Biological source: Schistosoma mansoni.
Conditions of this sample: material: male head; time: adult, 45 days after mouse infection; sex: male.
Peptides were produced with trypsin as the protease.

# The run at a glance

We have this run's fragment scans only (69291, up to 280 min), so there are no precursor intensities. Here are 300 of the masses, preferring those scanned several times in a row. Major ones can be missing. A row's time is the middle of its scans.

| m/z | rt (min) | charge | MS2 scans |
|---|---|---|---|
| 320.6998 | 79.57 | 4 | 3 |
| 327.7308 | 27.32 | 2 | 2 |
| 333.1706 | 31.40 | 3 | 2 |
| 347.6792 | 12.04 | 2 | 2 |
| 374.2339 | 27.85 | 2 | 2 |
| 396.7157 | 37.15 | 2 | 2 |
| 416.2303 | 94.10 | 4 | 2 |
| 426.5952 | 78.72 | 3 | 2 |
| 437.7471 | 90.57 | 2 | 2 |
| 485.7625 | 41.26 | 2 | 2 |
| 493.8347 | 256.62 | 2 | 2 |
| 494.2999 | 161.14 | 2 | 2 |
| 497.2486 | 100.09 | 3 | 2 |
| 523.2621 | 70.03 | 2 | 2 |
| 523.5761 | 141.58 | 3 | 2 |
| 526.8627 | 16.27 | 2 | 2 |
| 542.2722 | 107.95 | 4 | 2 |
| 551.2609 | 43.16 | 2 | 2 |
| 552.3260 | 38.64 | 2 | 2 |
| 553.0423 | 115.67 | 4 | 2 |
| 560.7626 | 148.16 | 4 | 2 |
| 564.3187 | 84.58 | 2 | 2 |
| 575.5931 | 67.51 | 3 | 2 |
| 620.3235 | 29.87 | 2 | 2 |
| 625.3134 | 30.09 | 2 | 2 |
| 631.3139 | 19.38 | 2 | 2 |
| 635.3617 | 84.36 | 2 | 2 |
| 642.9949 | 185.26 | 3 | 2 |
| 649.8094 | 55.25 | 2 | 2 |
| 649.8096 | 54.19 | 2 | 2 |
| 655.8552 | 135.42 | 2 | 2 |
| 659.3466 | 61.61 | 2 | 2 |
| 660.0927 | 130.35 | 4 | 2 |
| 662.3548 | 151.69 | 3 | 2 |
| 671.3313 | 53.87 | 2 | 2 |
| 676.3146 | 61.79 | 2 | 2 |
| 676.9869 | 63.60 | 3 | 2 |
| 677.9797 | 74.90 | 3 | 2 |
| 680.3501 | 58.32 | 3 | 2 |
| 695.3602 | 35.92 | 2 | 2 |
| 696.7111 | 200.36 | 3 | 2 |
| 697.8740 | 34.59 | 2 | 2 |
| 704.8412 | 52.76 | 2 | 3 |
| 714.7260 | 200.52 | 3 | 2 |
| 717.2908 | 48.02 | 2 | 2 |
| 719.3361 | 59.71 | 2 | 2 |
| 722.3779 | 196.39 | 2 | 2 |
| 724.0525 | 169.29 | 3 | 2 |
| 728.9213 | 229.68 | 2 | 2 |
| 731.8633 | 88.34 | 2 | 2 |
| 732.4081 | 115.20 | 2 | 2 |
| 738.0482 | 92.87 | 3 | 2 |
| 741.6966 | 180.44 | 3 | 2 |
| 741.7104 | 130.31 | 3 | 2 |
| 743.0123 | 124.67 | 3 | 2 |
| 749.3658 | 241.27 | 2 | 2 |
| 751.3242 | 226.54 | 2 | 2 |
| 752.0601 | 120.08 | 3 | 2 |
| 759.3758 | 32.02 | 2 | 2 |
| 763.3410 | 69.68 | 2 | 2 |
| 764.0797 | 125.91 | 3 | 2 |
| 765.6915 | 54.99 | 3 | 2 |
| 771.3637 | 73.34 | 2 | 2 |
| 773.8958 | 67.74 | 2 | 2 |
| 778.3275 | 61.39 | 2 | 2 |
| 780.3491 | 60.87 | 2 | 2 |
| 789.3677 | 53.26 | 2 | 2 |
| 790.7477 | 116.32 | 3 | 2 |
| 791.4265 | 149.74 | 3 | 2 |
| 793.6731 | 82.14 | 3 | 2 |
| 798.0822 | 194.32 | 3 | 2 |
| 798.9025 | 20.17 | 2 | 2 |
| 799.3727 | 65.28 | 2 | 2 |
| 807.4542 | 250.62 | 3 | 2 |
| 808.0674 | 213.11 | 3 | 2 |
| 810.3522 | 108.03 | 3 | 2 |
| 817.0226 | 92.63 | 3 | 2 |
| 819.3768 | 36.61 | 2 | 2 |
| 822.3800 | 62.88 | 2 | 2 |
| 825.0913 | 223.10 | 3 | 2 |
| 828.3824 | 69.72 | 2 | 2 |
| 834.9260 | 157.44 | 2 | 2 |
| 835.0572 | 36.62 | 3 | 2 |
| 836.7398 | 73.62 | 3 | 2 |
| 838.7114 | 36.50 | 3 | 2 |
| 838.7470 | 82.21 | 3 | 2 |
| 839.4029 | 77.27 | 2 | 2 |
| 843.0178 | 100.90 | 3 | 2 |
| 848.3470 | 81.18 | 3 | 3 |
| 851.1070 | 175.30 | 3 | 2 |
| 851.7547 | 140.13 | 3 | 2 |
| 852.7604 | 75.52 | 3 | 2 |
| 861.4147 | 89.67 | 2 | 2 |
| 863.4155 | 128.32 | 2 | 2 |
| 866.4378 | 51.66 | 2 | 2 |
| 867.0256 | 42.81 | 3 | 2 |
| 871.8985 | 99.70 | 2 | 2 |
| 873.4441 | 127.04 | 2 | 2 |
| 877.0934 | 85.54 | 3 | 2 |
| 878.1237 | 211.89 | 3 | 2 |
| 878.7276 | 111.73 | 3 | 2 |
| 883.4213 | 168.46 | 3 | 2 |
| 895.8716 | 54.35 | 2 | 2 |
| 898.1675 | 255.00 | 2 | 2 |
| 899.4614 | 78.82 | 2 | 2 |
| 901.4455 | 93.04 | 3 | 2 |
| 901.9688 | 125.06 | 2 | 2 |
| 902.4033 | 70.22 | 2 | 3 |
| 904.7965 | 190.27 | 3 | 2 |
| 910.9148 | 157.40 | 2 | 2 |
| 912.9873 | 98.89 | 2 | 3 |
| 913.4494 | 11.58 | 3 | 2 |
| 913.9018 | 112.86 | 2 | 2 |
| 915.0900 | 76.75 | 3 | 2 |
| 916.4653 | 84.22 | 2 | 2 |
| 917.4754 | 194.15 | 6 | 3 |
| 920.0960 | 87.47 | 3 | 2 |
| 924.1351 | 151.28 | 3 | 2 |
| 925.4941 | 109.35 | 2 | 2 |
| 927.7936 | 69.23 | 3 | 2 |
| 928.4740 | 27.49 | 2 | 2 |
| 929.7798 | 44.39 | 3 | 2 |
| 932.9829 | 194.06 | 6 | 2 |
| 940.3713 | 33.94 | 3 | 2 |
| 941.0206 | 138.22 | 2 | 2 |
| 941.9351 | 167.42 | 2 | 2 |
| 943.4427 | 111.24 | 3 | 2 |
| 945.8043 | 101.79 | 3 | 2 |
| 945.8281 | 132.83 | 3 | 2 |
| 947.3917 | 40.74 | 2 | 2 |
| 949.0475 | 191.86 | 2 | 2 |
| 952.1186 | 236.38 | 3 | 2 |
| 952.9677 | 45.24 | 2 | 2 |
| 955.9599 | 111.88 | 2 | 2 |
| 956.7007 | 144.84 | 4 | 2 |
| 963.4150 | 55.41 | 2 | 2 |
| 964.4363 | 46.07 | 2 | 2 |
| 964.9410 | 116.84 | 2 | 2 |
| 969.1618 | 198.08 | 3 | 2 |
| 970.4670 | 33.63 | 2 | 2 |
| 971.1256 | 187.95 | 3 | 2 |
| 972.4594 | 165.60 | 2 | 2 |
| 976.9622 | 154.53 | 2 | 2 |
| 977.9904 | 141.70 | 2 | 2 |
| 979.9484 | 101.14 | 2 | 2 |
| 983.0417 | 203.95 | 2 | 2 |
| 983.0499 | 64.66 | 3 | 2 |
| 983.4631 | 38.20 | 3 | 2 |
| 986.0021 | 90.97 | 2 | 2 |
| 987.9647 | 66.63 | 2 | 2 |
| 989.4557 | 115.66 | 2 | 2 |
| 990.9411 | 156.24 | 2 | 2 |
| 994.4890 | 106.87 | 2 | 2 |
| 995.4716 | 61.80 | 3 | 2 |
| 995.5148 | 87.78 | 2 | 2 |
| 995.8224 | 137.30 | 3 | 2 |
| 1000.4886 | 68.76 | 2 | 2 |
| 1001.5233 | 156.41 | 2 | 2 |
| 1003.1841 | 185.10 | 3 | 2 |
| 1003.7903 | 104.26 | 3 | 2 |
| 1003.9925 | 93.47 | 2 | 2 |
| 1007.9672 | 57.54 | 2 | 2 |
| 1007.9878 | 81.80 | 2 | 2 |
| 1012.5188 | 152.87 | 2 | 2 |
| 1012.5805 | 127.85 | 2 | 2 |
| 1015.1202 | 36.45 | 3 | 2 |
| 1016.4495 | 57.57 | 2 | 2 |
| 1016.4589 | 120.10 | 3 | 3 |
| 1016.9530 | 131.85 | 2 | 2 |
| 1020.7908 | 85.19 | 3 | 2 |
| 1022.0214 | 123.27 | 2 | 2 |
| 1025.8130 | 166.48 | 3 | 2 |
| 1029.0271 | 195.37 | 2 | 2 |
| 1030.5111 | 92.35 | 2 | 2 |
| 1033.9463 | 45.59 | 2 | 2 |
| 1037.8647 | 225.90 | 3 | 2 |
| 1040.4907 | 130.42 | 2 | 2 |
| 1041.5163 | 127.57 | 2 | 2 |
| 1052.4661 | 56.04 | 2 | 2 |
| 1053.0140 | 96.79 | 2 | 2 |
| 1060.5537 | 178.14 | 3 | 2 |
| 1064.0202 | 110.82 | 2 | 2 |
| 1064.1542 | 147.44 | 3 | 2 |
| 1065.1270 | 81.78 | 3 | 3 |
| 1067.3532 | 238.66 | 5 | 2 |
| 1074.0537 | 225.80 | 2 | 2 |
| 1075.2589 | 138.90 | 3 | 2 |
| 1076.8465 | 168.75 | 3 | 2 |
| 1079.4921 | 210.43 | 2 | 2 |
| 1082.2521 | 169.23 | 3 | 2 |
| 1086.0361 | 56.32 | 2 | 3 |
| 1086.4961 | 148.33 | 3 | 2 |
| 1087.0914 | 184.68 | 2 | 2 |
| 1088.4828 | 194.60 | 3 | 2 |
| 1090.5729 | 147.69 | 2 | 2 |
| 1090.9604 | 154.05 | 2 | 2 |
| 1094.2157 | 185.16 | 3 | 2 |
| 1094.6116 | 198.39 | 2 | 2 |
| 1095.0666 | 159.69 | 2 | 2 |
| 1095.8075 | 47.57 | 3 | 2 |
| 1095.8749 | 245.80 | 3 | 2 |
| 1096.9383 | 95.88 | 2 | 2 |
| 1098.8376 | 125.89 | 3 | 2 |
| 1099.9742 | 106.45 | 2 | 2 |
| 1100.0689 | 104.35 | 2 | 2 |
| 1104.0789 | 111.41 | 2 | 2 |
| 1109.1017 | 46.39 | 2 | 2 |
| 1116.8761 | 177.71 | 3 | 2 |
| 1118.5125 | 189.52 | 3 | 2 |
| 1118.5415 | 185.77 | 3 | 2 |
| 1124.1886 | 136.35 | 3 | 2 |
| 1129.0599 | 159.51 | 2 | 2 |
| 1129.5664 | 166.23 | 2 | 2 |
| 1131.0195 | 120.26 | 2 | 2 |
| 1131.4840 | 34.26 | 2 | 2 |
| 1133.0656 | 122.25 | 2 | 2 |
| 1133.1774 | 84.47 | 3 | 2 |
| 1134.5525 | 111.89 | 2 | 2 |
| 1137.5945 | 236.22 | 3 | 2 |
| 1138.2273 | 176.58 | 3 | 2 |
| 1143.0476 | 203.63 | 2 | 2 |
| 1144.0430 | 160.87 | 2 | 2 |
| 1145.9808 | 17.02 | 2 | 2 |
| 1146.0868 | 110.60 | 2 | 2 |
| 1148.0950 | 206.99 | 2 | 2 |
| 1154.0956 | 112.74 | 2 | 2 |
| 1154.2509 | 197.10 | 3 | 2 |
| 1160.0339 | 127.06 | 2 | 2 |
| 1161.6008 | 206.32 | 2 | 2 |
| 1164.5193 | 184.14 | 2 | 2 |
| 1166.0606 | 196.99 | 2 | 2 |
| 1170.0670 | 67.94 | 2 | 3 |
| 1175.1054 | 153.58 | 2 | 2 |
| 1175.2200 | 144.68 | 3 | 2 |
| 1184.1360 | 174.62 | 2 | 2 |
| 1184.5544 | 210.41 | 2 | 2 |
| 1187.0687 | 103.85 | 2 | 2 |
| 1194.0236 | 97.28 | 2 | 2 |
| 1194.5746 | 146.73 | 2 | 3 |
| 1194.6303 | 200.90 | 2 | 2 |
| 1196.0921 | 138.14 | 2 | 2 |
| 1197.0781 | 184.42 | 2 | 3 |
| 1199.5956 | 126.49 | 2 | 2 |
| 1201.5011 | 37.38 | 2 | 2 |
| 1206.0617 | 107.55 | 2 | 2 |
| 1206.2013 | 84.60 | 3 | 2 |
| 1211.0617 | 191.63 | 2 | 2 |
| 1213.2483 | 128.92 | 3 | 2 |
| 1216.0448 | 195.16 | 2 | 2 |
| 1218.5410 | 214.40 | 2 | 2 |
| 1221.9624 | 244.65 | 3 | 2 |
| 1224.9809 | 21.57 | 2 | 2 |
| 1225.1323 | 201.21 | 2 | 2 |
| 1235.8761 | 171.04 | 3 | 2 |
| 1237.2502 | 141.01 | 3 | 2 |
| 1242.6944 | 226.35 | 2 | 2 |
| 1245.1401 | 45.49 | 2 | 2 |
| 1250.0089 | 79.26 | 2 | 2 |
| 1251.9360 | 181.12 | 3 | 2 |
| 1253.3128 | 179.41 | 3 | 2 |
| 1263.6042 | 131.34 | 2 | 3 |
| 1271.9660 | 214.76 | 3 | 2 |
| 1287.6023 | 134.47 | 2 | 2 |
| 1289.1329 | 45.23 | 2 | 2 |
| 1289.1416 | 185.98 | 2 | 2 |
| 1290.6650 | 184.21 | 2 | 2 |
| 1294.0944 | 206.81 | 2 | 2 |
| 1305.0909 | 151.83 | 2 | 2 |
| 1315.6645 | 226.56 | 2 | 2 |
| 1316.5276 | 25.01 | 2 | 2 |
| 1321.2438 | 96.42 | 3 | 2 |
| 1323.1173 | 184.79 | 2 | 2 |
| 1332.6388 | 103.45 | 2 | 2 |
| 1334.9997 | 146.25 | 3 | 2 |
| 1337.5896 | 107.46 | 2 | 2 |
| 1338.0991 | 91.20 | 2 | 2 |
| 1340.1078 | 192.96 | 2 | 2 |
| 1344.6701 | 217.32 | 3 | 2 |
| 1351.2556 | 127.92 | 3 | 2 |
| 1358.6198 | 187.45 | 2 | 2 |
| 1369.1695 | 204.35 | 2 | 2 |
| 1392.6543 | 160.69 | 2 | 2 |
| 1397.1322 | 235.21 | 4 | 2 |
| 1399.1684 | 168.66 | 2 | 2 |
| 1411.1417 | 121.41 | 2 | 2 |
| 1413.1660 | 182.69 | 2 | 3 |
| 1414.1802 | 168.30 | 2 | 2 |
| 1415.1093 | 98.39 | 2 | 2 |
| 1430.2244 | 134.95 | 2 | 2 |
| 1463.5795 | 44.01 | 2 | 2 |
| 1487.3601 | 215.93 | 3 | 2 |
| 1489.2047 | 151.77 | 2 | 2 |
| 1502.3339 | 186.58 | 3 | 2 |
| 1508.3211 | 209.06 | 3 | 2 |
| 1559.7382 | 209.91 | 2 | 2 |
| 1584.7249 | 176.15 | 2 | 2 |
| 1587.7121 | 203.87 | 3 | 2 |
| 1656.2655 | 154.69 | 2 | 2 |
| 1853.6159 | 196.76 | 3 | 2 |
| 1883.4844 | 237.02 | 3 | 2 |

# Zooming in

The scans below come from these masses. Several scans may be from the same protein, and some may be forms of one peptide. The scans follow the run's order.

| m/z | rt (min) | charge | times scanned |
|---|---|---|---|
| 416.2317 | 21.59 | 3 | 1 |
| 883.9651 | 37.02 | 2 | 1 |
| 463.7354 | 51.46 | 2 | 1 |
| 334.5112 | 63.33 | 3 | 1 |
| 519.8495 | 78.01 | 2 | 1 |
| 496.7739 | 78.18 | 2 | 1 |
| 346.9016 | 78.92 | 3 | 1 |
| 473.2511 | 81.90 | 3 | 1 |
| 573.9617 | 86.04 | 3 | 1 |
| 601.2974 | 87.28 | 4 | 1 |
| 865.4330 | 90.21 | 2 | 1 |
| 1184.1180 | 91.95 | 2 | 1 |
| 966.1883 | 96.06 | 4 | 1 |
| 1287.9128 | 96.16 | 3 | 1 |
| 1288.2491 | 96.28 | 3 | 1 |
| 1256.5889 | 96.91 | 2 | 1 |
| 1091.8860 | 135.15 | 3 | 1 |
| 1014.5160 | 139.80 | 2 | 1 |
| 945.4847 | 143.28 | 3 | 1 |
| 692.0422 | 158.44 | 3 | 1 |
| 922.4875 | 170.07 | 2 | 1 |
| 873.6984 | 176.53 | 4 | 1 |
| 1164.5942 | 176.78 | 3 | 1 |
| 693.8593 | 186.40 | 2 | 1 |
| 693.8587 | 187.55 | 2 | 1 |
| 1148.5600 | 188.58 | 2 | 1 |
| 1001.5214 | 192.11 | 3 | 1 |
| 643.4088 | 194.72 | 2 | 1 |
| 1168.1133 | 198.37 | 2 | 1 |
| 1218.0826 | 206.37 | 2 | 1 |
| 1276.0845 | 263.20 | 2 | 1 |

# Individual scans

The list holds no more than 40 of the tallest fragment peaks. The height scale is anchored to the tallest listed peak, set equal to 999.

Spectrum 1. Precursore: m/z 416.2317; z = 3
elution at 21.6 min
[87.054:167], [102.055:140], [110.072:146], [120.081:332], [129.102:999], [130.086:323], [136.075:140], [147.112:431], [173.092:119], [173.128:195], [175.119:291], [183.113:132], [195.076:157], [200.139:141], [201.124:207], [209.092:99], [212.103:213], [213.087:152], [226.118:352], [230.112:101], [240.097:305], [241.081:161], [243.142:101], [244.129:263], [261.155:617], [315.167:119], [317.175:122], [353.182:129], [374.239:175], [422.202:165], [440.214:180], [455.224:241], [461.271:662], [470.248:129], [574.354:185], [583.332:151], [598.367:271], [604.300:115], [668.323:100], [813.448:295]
Peptide candidates: {"NKDPPPPAAAIR": 0.90}
Fragment ions:
* 175.119 = y1
* 598.367 = y6
* 243.142 = b2
* 455.224 = b4
* 226.118 = b2-NH3
* 87.054 = a1

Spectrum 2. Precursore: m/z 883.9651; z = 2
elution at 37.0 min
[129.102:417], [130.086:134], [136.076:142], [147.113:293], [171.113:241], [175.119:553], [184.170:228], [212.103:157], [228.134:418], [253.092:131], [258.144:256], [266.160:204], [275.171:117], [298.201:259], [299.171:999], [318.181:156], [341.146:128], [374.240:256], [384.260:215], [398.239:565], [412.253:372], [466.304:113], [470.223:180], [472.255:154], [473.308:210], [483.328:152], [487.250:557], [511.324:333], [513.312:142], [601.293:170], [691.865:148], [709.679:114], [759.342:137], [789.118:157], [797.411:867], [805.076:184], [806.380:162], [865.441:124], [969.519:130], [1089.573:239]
Peptide candidates: {"VAFATVDHKPVNPNEK picked at isotope +1": 0.90}
Fragment ions:
* 147.113 = y1
* 487.250 = y4
* 601.293 = y5
* 797.411 = y7
* 171.113 = b2
* 318.181 = b3
* 969.519 = b9
* 129.102 = y1-H2O
* 130.086 = y1-NH3
* 258.144 = y2-H2O
* 470.223 = y4-NH3
* 472.255 = b5-H2O
* 341.146 = internal PNE

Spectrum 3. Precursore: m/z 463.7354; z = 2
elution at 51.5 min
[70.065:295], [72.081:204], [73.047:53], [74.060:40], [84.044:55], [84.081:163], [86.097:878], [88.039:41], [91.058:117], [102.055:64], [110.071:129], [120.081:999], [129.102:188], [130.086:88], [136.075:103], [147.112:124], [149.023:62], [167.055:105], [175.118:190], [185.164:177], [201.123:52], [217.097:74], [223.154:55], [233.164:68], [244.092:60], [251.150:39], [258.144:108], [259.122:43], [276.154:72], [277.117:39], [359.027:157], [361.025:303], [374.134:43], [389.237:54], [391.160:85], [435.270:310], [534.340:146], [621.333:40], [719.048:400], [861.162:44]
Peptide candidates: {"FNEFIEK": 0.99}
Fragment ions:
* 147.112 = y1
* 276.154 = y2
* 389.237 = y3
* 391.160 = b3
* 129.102 = y1-H2O
* 130.086 = y1-NH3
* 258.144 = y2-H2O
* 374.134 = b3-NH3
* 84.044 = imm E-H2O
* 84.081 = imm K-NH3
* 86.097 = imm L/I
* 102.055 = imm E
* 120.081 = imm F

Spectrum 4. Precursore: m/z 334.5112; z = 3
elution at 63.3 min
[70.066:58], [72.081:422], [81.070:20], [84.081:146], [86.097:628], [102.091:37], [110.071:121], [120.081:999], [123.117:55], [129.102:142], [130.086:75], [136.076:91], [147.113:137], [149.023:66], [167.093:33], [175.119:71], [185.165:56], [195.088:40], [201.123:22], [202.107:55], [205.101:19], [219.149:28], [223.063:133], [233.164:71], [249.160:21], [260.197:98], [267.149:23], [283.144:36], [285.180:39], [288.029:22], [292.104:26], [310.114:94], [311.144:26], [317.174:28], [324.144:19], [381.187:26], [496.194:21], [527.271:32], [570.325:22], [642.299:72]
Peptide candidates: {"FIVDGHWK": 0.90}
Fragment ions:
* 147.113 = y1
* 527.271 = y4
* 642.299 = y5
* 129.102 = y1-H2O
* 130.086 = y1-NH3
* 233.164 = a2
* 167.093 = internal GH-CO
* 195.088 = internal GH
* 310.114 = internal DGH
* 324.144 = internal HW
* 496.194 = internal DGHW
* 72.081 = imm V
* 84.081 = imm K-NH3
* 86.097 = imm L/I
* 110.071 = imm H
* 120.081 = imm F

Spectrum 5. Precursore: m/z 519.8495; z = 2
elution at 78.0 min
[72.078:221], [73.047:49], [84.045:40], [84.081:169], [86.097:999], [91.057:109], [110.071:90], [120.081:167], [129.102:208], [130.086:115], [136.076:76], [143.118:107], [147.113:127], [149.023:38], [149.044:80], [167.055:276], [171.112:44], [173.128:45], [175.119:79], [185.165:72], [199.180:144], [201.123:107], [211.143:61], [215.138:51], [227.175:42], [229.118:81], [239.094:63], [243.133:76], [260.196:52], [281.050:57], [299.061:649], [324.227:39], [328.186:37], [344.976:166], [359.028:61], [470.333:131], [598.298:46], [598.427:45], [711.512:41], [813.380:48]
Peptide candidates: {"LDVIKPLLK": 0.99}
Fragment ions:
* 147.113 = y1
* 260.196 = y2
* 470.333 = y4
* 598.427 = y5
* 711.512 = y6
* 229.118 = b2
* 328.186 = b3
* 129.102 = y1-H2O
* 130.086 = y1-NH3
* 201.123 = a2
* 324.227 = internal PLL
* 84.081 = imm K-NH3
* 86.097 = imm L/I

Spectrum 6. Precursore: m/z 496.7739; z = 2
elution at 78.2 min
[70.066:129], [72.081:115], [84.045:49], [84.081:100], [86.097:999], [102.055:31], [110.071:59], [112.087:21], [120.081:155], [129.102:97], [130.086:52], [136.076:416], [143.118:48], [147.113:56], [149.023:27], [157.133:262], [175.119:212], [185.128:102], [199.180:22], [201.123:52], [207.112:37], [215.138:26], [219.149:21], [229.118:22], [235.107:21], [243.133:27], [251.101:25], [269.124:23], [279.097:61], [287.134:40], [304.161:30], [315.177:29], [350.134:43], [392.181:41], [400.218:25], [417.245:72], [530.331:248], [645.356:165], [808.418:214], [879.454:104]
Peptide candidates: {"LAYDIIER": 0.99}
Fragment ions:
* 175.119 = y1
* 304.161 = y2
* 417.245 = y3
* 530.331 = y4
* 645.356 = y5
* 808.418 = y6
* 879.454 = y7
* 185.128 = b2
* 287.134 = y2-NH3
* 400.218 = y3-NH3
* 157.133 = a2
* 201.123 = internal DI-CO
* 207.112 = internal AY-CO
* 215.138 = internal IE-CO
* 229.118 = internal DI
* 235.107 = internal AY
* 243.133 = internal IE
* 251.101 = internal YD-CO
* 279.097 = internal YD
* 350.134 = internal AYD
* 392.181 = internal YDI
* 84.045 = imm E-H2O
* 86.097 = imm L/I
* 102.055 = imm E
* 112.087 = imm R-NH3
* 136.076 = imm Y

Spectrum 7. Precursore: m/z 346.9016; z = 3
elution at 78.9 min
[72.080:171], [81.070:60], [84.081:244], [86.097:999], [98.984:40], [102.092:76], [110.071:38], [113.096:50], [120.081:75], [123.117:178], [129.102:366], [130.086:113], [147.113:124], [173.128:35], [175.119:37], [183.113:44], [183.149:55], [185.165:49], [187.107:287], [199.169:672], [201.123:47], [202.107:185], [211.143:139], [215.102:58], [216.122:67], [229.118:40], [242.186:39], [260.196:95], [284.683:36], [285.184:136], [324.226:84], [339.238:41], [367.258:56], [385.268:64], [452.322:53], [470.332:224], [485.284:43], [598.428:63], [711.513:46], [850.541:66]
Same neutral mass as scan 5, at another charge. Shared peaks include scan 5's b2, y1, y2, y4, y5 and y6.
Peptide candidates: {"LDVIKPLLK": 0.99}
Fragment ions:
* 147.113 = y1
* 260.196 = y2
* 470.332 = y4
* 598.428 = y5
* 711.513 = y6
* 229.118 = b2
* 285.184 = b5^2+
* 129.102 = y1-H2O
* 130.086 = y1-NH3
* 242.186 = y2-H2O
* 452.322 = y4-H2O
* 201.123 = a2
* 324.226 = internal PLL
* 339.238 = internal IKP
* 72.080 = imm V
* 84.081 = imm K-NH3
* 86.097 = imm L/I

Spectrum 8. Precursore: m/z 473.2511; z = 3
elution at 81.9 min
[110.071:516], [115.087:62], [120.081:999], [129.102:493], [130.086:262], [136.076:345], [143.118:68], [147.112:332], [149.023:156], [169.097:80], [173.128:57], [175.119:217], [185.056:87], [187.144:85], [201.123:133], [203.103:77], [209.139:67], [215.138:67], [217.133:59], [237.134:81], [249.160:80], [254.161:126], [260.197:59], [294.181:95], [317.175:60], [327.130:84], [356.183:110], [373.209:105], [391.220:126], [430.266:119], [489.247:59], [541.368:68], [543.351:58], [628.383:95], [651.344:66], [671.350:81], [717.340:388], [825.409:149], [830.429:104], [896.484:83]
Peptide candidates: {"RPHPNDIFFFK": 0.99}
Fragment ions:
* 147.112 = y1
* 294.181 = y2
* 254.161 = b2
* 391.220 = b3
* 717.340 = b6
* 830.429 = b7
* 489.247 = b8^2+
* 129.102 = y1-H2O
* 130.086 = y1-NH3
* 237.134 = b2-NH3
* 373.209 = b3-H2O
* 327.130 = internal PND
* 110.071 = imm H
* 120.081 = imm F

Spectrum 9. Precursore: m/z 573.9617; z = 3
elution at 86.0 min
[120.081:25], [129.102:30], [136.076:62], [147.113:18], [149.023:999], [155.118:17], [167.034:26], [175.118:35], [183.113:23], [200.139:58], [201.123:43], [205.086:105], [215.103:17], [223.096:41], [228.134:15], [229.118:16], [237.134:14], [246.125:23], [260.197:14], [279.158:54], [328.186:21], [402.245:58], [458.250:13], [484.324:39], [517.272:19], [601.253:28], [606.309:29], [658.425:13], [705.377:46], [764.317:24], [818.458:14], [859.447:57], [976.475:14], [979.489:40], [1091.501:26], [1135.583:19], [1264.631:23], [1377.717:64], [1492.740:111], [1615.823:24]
Peptide candidates: {"QVDIVGQWGSTDSSIK": 0.40}
Fragment ions:
* 147.113 = y1
* 260.197 = y2
* 1264.631 = y12
* 1377.717 = y13
* 1492.740 = y14
* 228.134 = b2
* 129.102 = y1-H2O
* 1091.501 = y10-NH3
* 200.139 = a2

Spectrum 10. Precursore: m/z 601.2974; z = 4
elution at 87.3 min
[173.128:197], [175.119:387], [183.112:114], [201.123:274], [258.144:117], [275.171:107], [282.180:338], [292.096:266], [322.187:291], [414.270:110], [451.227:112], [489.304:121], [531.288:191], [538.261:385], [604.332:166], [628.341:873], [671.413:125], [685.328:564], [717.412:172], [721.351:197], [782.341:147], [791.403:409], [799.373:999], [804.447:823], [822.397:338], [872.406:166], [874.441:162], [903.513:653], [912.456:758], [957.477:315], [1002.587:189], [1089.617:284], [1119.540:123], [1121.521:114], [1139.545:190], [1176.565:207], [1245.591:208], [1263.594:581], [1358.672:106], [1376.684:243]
Peptide candidates: no confident match
Seems to contain ions of: SGM(+15.99)LNFSEFR [z=2] - y1 175.119, b3 292.096, y2 322.187, y3 451.227, y4 538.261, y5 685.328, y6 799.373, y7 912.456

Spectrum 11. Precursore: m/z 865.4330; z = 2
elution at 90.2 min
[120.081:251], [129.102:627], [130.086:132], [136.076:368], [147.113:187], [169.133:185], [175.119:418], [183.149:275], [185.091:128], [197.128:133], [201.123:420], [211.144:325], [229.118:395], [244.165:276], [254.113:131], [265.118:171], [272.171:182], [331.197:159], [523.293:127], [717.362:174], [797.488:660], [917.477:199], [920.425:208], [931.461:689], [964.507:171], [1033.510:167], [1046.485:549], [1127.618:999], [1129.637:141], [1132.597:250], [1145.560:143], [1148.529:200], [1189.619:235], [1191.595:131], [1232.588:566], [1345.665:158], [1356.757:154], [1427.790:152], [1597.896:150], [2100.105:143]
Peptide candidates: {"SSPLISVN(+0.98)GTGGGIGEQR": 0.90}
Fragment ions:
* 175.119 = y1
* 931.461 = y10
* 1046.485 = y11
* 1145.560 = y12
* 1232.588 = y13
* 1345.665 = y14
* 254.113 = b3-H2O

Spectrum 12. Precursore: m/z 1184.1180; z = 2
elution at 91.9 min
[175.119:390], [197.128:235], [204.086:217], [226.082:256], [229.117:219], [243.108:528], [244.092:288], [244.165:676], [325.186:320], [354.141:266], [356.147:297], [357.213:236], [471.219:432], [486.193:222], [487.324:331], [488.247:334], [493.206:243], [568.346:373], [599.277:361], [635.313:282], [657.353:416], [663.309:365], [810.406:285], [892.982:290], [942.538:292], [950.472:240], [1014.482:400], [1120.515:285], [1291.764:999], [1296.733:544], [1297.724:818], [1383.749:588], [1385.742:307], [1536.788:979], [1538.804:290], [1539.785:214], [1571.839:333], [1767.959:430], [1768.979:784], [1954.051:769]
Peptide candidates: {"LDQNQPVSTSPTGVQNNVIQVK picked at isotope +1": 0.90}
Fragment ions:
* 487.324 = y4
* 942.538 = y8
* 1296.733 = y12
* 1383.749 = y13
* 1571.839 = y15
* 1767.959 = y17
* 229.117 = b2
* 471.219 = b4
* 599.277 = b5
* 357.213 = y3-NH3
* 325.186 = internal QPV
* 486.193 = internal DQNQ

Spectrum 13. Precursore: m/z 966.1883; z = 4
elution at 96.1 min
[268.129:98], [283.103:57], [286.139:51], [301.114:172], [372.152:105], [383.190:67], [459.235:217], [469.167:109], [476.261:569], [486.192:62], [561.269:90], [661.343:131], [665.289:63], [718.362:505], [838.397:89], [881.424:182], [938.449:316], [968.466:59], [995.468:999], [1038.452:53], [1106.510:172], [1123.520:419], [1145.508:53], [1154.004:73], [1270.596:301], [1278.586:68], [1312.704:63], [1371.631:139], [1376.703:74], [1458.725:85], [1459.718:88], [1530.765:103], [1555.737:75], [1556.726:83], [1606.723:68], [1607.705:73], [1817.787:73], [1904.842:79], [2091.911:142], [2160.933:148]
Peptide candidates: {"DGQANPVGVGSDHHTQYAAGESQPSTFQGGYGGQPGFR": 0.90}
Fragment ions:
* 476.261 = y4
* 661.343 = y6
* 718.362 = y7
* 881.424 = y8
* 938.449 = y9
* 995.468 = y10
* 1123.520 = y11
* 1270.596 = y12
* 1371.631 = y13
* 1555.737 = y15
* 301.114 = b3
* 372.152 = b4
* 486.192 = b5
* 838.397 = b9
* 2091.911 = b21
* 1154.004 = b23^2+
* 459.235 = y4-NH3
* 1106.510 = y11-NH3
* 283.103 = b3-H2O
* 469.167 = b5-NH3
* 665.289 = b7-NH3
* 1817.787 = b18-NH3
* 2160.933 = b22-H2O
* 268.129 = internal PST-H2O
* 286.139 = internal PST
* 561.269 = internal PSTFQ

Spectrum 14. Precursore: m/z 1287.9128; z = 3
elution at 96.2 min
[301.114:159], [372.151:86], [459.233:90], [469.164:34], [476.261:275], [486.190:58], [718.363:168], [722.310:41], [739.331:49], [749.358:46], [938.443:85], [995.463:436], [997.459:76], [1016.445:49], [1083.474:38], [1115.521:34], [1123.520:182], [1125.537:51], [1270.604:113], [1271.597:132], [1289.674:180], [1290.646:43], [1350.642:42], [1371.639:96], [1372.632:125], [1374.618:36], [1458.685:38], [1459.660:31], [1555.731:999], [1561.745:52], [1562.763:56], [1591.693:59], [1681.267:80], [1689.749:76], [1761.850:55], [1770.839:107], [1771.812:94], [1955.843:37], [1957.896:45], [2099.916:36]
Same neutral mass as scan 13, at another charge and at about the same time. The peaks in common include that scan's y4, y7, y9, y10, y11, y12, y13 and y15.
Peptide candidates: {"DGQANPVGVGSDHHTQYAAGESQPSTFQGGYGGQPGFR": 0.90}
Fragment ions:
* 476.261 = y4
* 718.363 = y7
* 938.443 = y9
* 995.463 = y10
* 1123.520 = y11
* 1270.604 = y12
* 1371.639 = y13
* 1458.685 = y14
* 1555.731 = y15
* 1770.839 = y17
* 301.114 = b3
* 372.151 = b4
* 486.190 = b5
* 739.331 = b8
* 459.233 = y4-NH3
* 1374.618 = y26-NH3^2+
* 469.164 = b5-NH3
* 722.310 = b8-NH3
* 1271.597 = y12 isotope
* 1372.632 = y13 isotope

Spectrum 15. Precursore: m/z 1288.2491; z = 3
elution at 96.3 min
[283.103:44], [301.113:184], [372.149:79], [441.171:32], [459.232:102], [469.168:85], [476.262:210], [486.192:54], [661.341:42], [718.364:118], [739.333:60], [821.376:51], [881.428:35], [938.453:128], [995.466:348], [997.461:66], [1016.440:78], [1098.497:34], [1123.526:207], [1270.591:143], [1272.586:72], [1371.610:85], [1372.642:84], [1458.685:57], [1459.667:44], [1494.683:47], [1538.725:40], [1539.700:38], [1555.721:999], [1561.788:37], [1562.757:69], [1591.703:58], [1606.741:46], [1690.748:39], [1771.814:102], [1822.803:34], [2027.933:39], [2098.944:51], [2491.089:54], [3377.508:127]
Peptide candidates: {"DGQANPVGVGSDHHTQYAAGESQPSTFQGGYGGQPGFR picked at isotope +1": 0.85}
Fragment ions:
* 476.262 = y4
* 661.341 = y6
* 718.364 = y7
* 881.428 = y8
* 938.453 = y9
* 995.466 = y10
* 1123.526 = y11
* 1270.591 = y12
* 1458.685 = y14
* 1555.721 = y15
* 2027.933 = y20
* 2098.944 = y21
* 301.113 = b3
* 372.149 = b4
* 486.192 = b5
* 739.333 = b8
* 1371.610 = b14
* 2491.089 = b25
* 459.232 = y4-NH3
* 1538.725 = y15-NH3
* 283.103 = b3-H2O
* 469.168 = b5-NH3
* 821.376 = b9-NH3

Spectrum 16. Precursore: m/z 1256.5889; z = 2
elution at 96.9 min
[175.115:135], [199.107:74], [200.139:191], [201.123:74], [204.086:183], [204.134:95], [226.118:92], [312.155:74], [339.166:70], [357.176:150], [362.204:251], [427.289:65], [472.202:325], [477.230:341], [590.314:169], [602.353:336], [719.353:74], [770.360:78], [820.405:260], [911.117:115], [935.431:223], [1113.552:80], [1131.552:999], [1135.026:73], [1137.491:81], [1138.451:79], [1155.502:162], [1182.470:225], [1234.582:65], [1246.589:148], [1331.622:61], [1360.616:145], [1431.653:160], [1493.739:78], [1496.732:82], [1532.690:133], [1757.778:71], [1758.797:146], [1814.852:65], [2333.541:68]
Peptide candidates: {"NIPTGTNGPQTANDPVDTEIDGTGK": 0.99}
Fragment ions:
* 204.134 = y2
* 362.204 = y4
* 477.230 = y5
* 590.314 = y6
* 719.353 = y7
* 820.405 = y8
* 935.431 = y9
* 1131.552 = y11
* 1246.589 = y12
* 1360.616 = y13
* 1431.653 = y14
* 1532.690 = y15
* 1814.852 = y18
* 1113.552 = y11-H2O
* 200.139 = a2
* 199.107 = internal PT
* 226.118 = internal PQ
* 312.155 = internal DPV
* 357.176 = internal PTGT

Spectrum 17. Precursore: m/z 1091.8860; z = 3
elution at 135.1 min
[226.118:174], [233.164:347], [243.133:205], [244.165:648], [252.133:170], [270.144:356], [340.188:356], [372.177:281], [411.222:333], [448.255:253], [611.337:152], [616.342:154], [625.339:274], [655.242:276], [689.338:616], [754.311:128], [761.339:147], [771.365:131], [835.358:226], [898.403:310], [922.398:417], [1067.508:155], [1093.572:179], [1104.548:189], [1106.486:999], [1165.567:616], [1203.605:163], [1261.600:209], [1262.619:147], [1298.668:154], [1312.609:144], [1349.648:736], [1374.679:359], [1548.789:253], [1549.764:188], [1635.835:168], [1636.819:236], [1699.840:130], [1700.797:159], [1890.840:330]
Peptide candidates: {"FIPATPLEALSPQTGSGGSLPSPAVHNSSNDPK": 0.60}
Fragment ions:
* 244.165 = y2
* 761.339 = y7
* 898.403 = y8
* 1165.567 = y11
* 1349.648 = y13
* 1549.764 = y15
* 1067.508 = y22^2+
* 233.164 = a2
* 252.133 = internal PAT-H2O
* 270.144 = internal PAT
* 340.188 = internal PLE
* 411.222 = internal PLEA
* 611.337 = internal PLEALS

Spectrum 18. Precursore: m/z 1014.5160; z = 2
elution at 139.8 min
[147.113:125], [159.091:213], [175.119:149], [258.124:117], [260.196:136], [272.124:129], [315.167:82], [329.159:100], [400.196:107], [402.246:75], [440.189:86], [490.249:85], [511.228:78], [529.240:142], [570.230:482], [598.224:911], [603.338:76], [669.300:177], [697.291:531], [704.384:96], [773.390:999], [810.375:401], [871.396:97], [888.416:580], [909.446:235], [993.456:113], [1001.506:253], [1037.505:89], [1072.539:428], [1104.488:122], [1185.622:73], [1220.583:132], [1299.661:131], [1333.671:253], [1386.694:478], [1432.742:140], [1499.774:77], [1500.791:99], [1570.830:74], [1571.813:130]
Peptide candidates: {"EAAWAISNLAIN(+0.98)GNAEQVR": 0.99}
Fragment ions:
* 175.119 = y1
* 402.246 = y3
* 773.390 = y7
* 888.416 = y8
* 1001.506 = y9
* 1072.539 = y10
* 1185.622 = y11
* 1299.661 = y12
* 1386.694 = y13
* 1499.774 = y14
* 1570.830 = y15
* 272.124 = b3
* 529.240 = b5
* 871.396 = y8-NH3
* 440.189 = b4-H2O
* 511.228 = b5-H2O
* 258.124 = internal AW
* 315.167 = internal ISN
* 329.159 = internal AAW
* 400.196 = internal AAWA
* 159.091 = imm W
* 1500.791 = y14 isotope

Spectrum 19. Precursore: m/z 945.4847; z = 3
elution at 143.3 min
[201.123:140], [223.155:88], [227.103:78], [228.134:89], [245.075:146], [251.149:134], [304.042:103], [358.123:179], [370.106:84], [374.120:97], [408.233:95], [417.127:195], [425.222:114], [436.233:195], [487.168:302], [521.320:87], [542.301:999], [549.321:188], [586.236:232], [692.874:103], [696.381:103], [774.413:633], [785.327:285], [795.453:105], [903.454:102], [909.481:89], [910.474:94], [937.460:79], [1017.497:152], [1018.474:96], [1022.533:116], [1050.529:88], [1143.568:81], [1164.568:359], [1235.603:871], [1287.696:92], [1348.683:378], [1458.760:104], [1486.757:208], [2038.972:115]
Peptide candidates: {"AGGIHLFVGGIGPDGHIAFNEPGSSLASR picked at isotope +1": 0.90}
Fragment ions:
* 774.413 = y8
* 903.454 = y9
* 1017.497 = y10
* 1164.568 = y11
* 1235.603 = y12
* 2038.972 = y21
* 436.233 = b5
* 549.321 = b6
* 696.381 = b7
* 795.453 = b8
* 909.481 = b10
* 1348.683 = b15
* 408.233 = a5
* 521.320 = a6
* 201.123 = internal SL
* 223.155 = internal IH-CO
* 227.103 = internal EP
* 228.134 = internal GGI
* 251.149 = internal IH

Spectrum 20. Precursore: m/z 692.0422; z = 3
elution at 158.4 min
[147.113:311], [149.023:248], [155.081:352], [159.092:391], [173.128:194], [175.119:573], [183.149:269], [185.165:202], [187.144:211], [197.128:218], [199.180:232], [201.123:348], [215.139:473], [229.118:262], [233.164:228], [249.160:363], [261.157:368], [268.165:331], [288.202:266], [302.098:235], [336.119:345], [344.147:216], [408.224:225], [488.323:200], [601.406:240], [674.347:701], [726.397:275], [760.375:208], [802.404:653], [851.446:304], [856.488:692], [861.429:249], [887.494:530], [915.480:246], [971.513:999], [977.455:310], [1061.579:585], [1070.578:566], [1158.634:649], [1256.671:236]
Peptide candidates: unidentified

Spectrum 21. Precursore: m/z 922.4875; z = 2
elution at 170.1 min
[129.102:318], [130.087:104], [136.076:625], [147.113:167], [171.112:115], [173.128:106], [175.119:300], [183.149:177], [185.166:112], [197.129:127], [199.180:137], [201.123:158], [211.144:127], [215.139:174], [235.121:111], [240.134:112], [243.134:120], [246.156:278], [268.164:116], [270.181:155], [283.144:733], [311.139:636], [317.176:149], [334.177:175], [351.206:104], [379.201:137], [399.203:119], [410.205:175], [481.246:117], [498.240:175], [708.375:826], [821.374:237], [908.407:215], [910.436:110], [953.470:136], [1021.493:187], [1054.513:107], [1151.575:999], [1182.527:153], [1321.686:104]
Peptide candidates: {"YFVLGLPTGSTPLGMYK": 0.99}
Fragment ions:
* 147.113 = y1
* 498.240 = y4
* 708.375 = y6
* 953.470 = y9
* 1054.513 = y10
* 1151.575 = y11
* 1321.686 = y13
* 311.139 = b2
* 410.205 = b3
* 129.102 = y1-H2O
* 130.087 = y1-NH3
* 283.144 = a2
* 171.112 = internal LG
* 183.149 = internal LP-CO
* 211.144 = internal LP
* 268.164 = internal GLP
* 270.181 = internal VLG
* 399.203 = internal PLGM
* 136.076 = imm Y

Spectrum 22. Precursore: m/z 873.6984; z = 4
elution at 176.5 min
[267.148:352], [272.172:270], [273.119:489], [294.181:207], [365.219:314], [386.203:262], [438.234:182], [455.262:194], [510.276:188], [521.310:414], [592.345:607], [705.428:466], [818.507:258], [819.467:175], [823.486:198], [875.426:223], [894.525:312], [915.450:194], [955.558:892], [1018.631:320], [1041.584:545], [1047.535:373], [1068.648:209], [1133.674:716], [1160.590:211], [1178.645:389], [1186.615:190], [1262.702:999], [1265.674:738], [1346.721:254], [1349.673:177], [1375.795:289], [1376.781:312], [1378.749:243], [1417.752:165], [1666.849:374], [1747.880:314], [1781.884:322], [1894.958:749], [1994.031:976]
Peptide candidates: {"AVGNIVTGSDQQTQVVLDC(+57.02)GALSHFASLLTHPR": 0.90}
Fragment ions:
* 272.172 = y2
* 510.276 = y4
* 823.486 = y7
* 894.525 = y8
* 1041.584 = y9
* 1178.645 = y10
* 1265.674 = y11
* 1378.749 = y12
* 1666.849 = y15
* 1781.884 = y16
* 1894.958 = y17
* 1994.031 = y18
* 455.262 = b5
* 438.234 = b5-NH3

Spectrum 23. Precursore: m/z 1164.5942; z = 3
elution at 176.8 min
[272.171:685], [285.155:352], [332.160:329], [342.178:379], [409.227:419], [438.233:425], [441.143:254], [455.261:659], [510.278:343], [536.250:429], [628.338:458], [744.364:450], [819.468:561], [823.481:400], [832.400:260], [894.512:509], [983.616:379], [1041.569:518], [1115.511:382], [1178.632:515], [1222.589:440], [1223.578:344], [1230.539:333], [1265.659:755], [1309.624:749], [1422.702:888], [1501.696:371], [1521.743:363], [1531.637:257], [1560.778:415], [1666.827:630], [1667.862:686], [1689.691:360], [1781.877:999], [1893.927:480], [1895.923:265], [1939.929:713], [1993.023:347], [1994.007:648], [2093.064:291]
The same neutral mass as scan 22, at another charge and at about the same time. Shared peaks include scan 22's y7, y8, y9, y10, y11, y15, y16 and y18.
Peptide candidates: {"AVGNIVTGSDQQTQVVLDC(+57.02)GALSHFASLLTHPR": 0.90}
Fragment ions:
* 272.171 = y2
* 409.227 = y3
* 510.278 = y4
* 823.481 = y7
* 894.512 = y8
* 1041.569 = y9
* 1178.632 = y10
* 1265.659 = y11
* 1666.827 = y15
* 1781.877 = y16
* 1994.007 = y18
* 2093.064 = y19
* 342.178 = b4
* 455.261 = b5
* 438.233 = b5-NH3
* 285.155 = internal GNI

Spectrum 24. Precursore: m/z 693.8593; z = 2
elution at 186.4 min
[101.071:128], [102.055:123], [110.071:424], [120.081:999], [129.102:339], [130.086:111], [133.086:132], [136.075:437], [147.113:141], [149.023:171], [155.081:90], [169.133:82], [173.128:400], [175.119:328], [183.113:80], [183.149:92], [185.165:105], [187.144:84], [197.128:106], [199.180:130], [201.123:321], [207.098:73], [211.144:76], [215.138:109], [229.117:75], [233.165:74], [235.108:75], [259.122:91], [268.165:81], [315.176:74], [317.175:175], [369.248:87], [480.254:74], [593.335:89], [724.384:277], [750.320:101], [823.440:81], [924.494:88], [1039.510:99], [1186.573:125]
Peptide candidates: {"SLFDTVMLSAFR": 0.99}
Fragment ions:
* 175.119 = y1
* 480.254 = y4
* 593.335 = y5
* 724.384 = y6
* 823.440 = y7
* 924.494 = y8
* 1039.510 = y9
* 1186.573 = y10
* 201.123 = b2
* 183.113 = b2-H2O
* 173.128 = a2
* 120.081 = imm F

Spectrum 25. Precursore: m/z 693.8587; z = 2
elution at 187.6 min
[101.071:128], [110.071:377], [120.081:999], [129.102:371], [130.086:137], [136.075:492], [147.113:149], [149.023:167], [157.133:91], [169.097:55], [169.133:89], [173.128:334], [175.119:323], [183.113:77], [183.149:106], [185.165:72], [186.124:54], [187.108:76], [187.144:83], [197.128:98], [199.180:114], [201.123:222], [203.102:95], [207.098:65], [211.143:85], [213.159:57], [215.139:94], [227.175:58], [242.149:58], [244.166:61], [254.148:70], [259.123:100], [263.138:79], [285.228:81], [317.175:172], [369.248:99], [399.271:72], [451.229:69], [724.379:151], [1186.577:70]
The same precursor as scan 24. The peaks in common include that scan's b2, y1, y6 and y10.
Peptide candidates: {"SLFDTVMLSAFR": 0.90}
Fragment ions:
* 175.119 = y1
* 724.379 = y6
* 1186.577 = y10
* 201.123 = b2
* 183.113 = b2-H2O
* 173.128 = a2
* 120.081 = imm F

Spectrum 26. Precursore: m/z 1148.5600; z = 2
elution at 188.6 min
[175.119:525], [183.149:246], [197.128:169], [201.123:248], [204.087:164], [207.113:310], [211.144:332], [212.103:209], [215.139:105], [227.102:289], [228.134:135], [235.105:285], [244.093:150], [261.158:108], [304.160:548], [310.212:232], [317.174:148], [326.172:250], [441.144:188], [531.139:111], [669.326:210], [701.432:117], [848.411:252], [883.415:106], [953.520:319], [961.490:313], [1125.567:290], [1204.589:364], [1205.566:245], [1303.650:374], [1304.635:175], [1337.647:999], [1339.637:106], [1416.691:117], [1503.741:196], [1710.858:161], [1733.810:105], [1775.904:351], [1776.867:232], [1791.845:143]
Peptide candidates: {"SFLSAGTESLVNELSTQIDER": 0.90}
Fragment ions:
* 175.119 = y1
* 304.160 = y2
* 848.411 = y7
* 961.490 = y8
* 1204.589 = y10
* 1303.650 = y11
* 1503.741 = y13
* 235.105 = b2
* 207.113 = a2

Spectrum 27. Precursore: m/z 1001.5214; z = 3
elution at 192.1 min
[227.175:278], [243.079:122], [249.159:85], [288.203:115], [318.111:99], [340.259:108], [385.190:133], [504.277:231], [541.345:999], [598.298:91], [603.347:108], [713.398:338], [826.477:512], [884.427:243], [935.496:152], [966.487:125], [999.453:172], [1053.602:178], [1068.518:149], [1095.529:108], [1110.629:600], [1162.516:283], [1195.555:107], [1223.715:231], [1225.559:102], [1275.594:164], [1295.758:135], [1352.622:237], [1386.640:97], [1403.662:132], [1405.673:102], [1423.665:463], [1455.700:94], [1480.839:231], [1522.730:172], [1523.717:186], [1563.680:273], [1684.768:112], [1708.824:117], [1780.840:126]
Peptide candidates: {"LLSSSHPNVC(+57.02)EQAVWALGNIIGDGPVLR": 0.99}
Fragment ions:
* 288.203 = y2
* 541.345 = y5
* 713.398 = y7
* 826.477 = y8
* 1053.602 = y10
* 1110.629 = y11
* 1223.715 = y12
* 1480.839 = y14
* 227.175 = b2
* 935.496 = b9
* 1095.529 = b10
* 1352.622 = b12
* 1423.665 = b13
* 1522.730 = b14
* 1708.824 = b15
* 603.347 = y12-H2O^2+
* 1405.673 = b13-H2O
* 966.487 = b18-H2O^2+
Another precursor seems to contribute: LLLVC(+57.02)QLYDSMYGLGTR [z=2] - b3 340.259, y8 884.427, y9 999.453, y10 1162.516, y12 1403.662

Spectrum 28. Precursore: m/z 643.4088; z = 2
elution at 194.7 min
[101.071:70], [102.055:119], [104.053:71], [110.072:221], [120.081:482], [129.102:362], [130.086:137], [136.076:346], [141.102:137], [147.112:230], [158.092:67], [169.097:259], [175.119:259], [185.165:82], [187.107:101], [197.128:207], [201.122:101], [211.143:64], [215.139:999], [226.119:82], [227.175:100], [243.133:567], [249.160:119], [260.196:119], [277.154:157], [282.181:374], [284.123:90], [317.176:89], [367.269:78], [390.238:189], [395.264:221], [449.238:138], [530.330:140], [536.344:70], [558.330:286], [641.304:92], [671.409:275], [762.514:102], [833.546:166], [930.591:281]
Peptide candidates: {"ELLPALLYLIK": 0.99}
Fragment ions:
* 147.112 = y1
* 260.196 = y2
* 536.344 = y4
* 762.514 = y6
* 833.546 = y7
* 930.591 = y8
* 243.133 = b2
* 129.102 = y1-H2O
* 130.086 = y1-NH3
* 102.055 = a1
* 215.139 = a2
* 282.181 = internal LPA
* 390.238 = internal LLY
* 395.264 = internal LLPA
* 558.330 = internal PALLY
* 671.409 = internal PALLYL
* 136.076 = imm Y

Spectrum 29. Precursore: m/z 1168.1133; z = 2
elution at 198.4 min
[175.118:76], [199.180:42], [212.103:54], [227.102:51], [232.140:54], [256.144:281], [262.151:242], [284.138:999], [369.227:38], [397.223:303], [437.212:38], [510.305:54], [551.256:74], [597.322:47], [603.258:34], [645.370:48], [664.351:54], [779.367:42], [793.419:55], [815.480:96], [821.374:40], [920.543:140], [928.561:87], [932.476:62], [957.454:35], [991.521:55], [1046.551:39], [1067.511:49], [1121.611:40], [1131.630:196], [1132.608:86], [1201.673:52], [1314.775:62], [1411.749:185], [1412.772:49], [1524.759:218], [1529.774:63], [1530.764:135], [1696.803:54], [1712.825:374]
Peptide candidates: {"LIPWIPESYDSNPILSSYLK": 0.90}
Fragment ions:
* 597.322 = y5
* 920.543 = y8
* 1121.611 = y10
* 1712.825 = y15
* 510.305 = b4
* 199.180 = a2

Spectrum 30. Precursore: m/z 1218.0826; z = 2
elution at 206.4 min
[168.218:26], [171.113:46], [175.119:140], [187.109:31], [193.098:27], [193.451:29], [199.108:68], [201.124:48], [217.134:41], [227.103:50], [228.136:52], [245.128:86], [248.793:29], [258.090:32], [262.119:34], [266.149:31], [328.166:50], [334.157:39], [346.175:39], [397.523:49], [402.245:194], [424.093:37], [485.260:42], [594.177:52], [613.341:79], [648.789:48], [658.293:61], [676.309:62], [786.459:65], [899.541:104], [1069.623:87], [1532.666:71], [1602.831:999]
Peptide candidates: {"TPFWEGDPC(+57.02)EFGLLGVLDLNR": 0.90}
Fragment ions:
* 175.119 = y1
* 402.245 = y3
* 786.459 = y7
* 899.541 = y8
* 1069.623 = y10
* 1602.831 = y14
* 199.108 = b2
* 346.175 = b3
* 613.341 = y5-NH3
* 328.166 = b3-H2O
* 171.113 = a2
* 217.134 = internal PF-CO
* 228.136 = internal LN
* 245.128 = internal PF
* 258.090 = internal PC(+57.02)
* 334.157 = internal FW

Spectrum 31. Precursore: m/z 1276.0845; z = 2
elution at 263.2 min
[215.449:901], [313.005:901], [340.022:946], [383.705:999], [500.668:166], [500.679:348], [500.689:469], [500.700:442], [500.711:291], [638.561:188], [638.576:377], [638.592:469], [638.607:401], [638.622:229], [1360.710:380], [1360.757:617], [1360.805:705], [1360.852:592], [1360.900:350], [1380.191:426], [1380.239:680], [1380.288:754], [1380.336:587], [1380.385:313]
Peptide candidates: no peptide assigned

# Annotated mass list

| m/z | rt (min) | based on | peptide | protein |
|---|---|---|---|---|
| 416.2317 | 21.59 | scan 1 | NKDPPPPAAAIR | Importin subunit alpha (G4LY37) |
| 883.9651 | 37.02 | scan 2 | VAFATVDHKPVNPNEK picked at isotope +1 | PPM-type phosphatase domain-containing protein (A0A3Q0KPH4) |
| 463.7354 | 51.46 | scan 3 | FNEFIEK | Calcium channel flower (A0A3Q0KIV7) |
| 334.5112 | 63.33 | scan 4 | FIVDGHWK | 5'-AMP-activated protein kinase subunit beta-1 (A0A7D3V6C7) |
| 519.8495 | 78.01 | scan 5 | LDVIKPLLK | Importin subunit alpha (G4LY37) |
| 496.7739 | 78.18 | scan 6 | LAYDIIER | Importin subunit alpha (G4LY37) |
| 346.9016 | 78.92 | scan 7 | LDVIKPLLK | Importin subunit alpha (G4LY37) |
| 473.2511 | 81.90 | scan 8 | RPHPNDIFFFK | 28S ribosomal protein S30, mitochondrial (G4M1K4) |
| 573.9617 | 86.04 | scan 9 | QVDIVGQWGSTDSSIK (only a guess) | 28S ribosomal protein S30, mitochondrial (G4M1K4), if the peptide is right |
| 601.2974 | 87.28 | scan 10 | no label | - |
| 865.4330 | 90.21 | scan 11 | SSPLISVN(+0.98)GTGGGIGEQR | Putative rabb and C (A0A3Q0KGU5) |
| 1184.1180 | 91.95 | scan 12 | LDQNQPVSTSPTGVQNNVIQVK picked at isotope +1 | 5'-AMP-activated protein kinase subunit beta-1 (A0A7D3V6C7) |
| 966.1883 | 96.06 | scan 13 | DGQANPVGVGSDHHTQYAAGESQPSTFQGGYGGQPGFR | Calcium channel flower (A0A3Q0KIV7) |
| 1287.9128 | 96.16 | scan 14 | DGQANPVGVGSDHHTQYAAGESQPSTFQGGYGGQPGFR | Calcium channel flower (A0A3Q0KIV7) |
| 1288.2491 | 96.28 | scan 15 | DGQANPVGVGSDHHTQYAAGESQPSTFQGGYGGQPGFR picked at isotope +1 | Calcium channel flower (A0A3Q0KIV7) |
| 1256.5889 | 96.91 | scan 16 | NIPTGTNGPQTANDPVDTEIDGTGK | Importin subunit alpha (G4LY37) |
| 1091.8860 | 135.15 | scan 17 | FIPATPLEALSPQTGSGGSLPSPAVHNSSNDPK (uncertain) | 5'-AMP-activated protein kinase subunit beta-1 (A0A7D3V6C7), if the peptide is right |
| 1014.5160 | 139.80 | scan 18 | EAAWAISNLAIN(+0.98)GNAEQVR | Importin subunit alpha (G4LY37) |
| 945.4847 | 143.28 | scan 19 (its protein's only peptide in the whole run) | AGGIHLFVGGIGPDGHIAFNEPGSSLASR picked at isotope +1 | Glucosamine-6-phosphate isomerase (A0A3Q0KJ37) (rests on one peptide) |
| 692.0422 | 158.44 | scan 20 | no label | - |
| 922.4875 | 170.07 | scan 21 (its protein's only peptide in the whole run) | YFVLGLPTGSTPLGMYK | Glucosamine-6-phosphate isomerase (A0A3Q0KJ37) (rests on one peptide) |
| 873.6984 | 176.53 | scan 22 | AVGNIVTGSDQQTQVVLDC(+57.02)GALSHFASLLTHPR | Importin subunit alpha (G4LY37) |
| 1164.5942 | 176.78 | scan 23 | AVGNIVTGSDQQTQVVLDC(+57.02)GALSHFASLLTHPR | Importin subunit alpha (G4LY37) |
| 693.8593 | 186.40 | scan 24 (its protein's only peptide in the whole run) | SLFDTVMLSAFR | Putative steroidogenic acute regulatory protein (A0A3Q0KMQ6) (rests on one peptide) |
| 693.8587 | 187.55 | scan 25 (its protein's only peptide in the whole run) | SLFDTVMLSAFR | Putative steroidogenic acute regulatory protein (A0A3Q0KMQ6) (rests on one peptide) |
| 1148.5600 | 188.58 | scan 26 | SFLSAGTESLVNELSTQIDER | 28S ribosomal protein S30, mitochondrial (G4M1K4) |
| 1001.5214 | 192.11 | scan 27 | LLSSSHPNVC(+57.02)EQAVWALGNIIGDGPVLR | Importin subunit alpha (G4LY37) |
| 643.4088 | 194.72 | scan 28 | ELLPALLYLIK | Importin subunit alpha (G4LY37) |
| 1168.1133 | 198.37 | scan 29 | LIPWIPESYDSNPILSSYLK | 28S ribosomal protein S30, mitochondrial (G4M1K4) |
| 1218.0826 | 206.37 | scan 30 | TPFWEGDPC(+57.02)EFGLLGVLDLNR | 28S ribosomal protein S30, mitochondrial (G4M1K4) |
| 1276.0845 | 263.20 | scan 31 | no label | - |

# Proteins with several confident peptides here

- Scans 1, 5, 6, 7, 16, 18, 22, 23, 27 and 28: 8 peptides of Importin subunit alpha (G4LY37). These scans cover residues 47-71, 168-195, 201-209, 233-255, 310-342, 390-408 and 479-486 of its 537 residues.
- Scans 3, 13, 14 and 15: 2 peptides of Calcium channel flower (A0A3Q0KIV7). These scans cover residues 70-76 and 126-163 of its 195 residues.
- Scans 4 and 12: 2 peptides of 5'-AMP-activated protein kinase subunit beta-1 (A0A7D3V6C7). These scans cover residues 146-175 of its 346 residues. Scan 17 may belong here too.
- Scans 8, 26, 29 and 30: 4 peptides of 28S ribosomal protein S30, mitochondrial (G4M1K4). These scans cover residues 133-152, 198-218, 337-357 and 572-582 of its 639 residues. Scan 9 may belong here too.
- Scans 19 and 21: 2 peptides of Glucosamine-6-phosphate isomerase (A0A3Q0KJ37). These scans cover residues 34-50 and 128-156 of its 255 residues.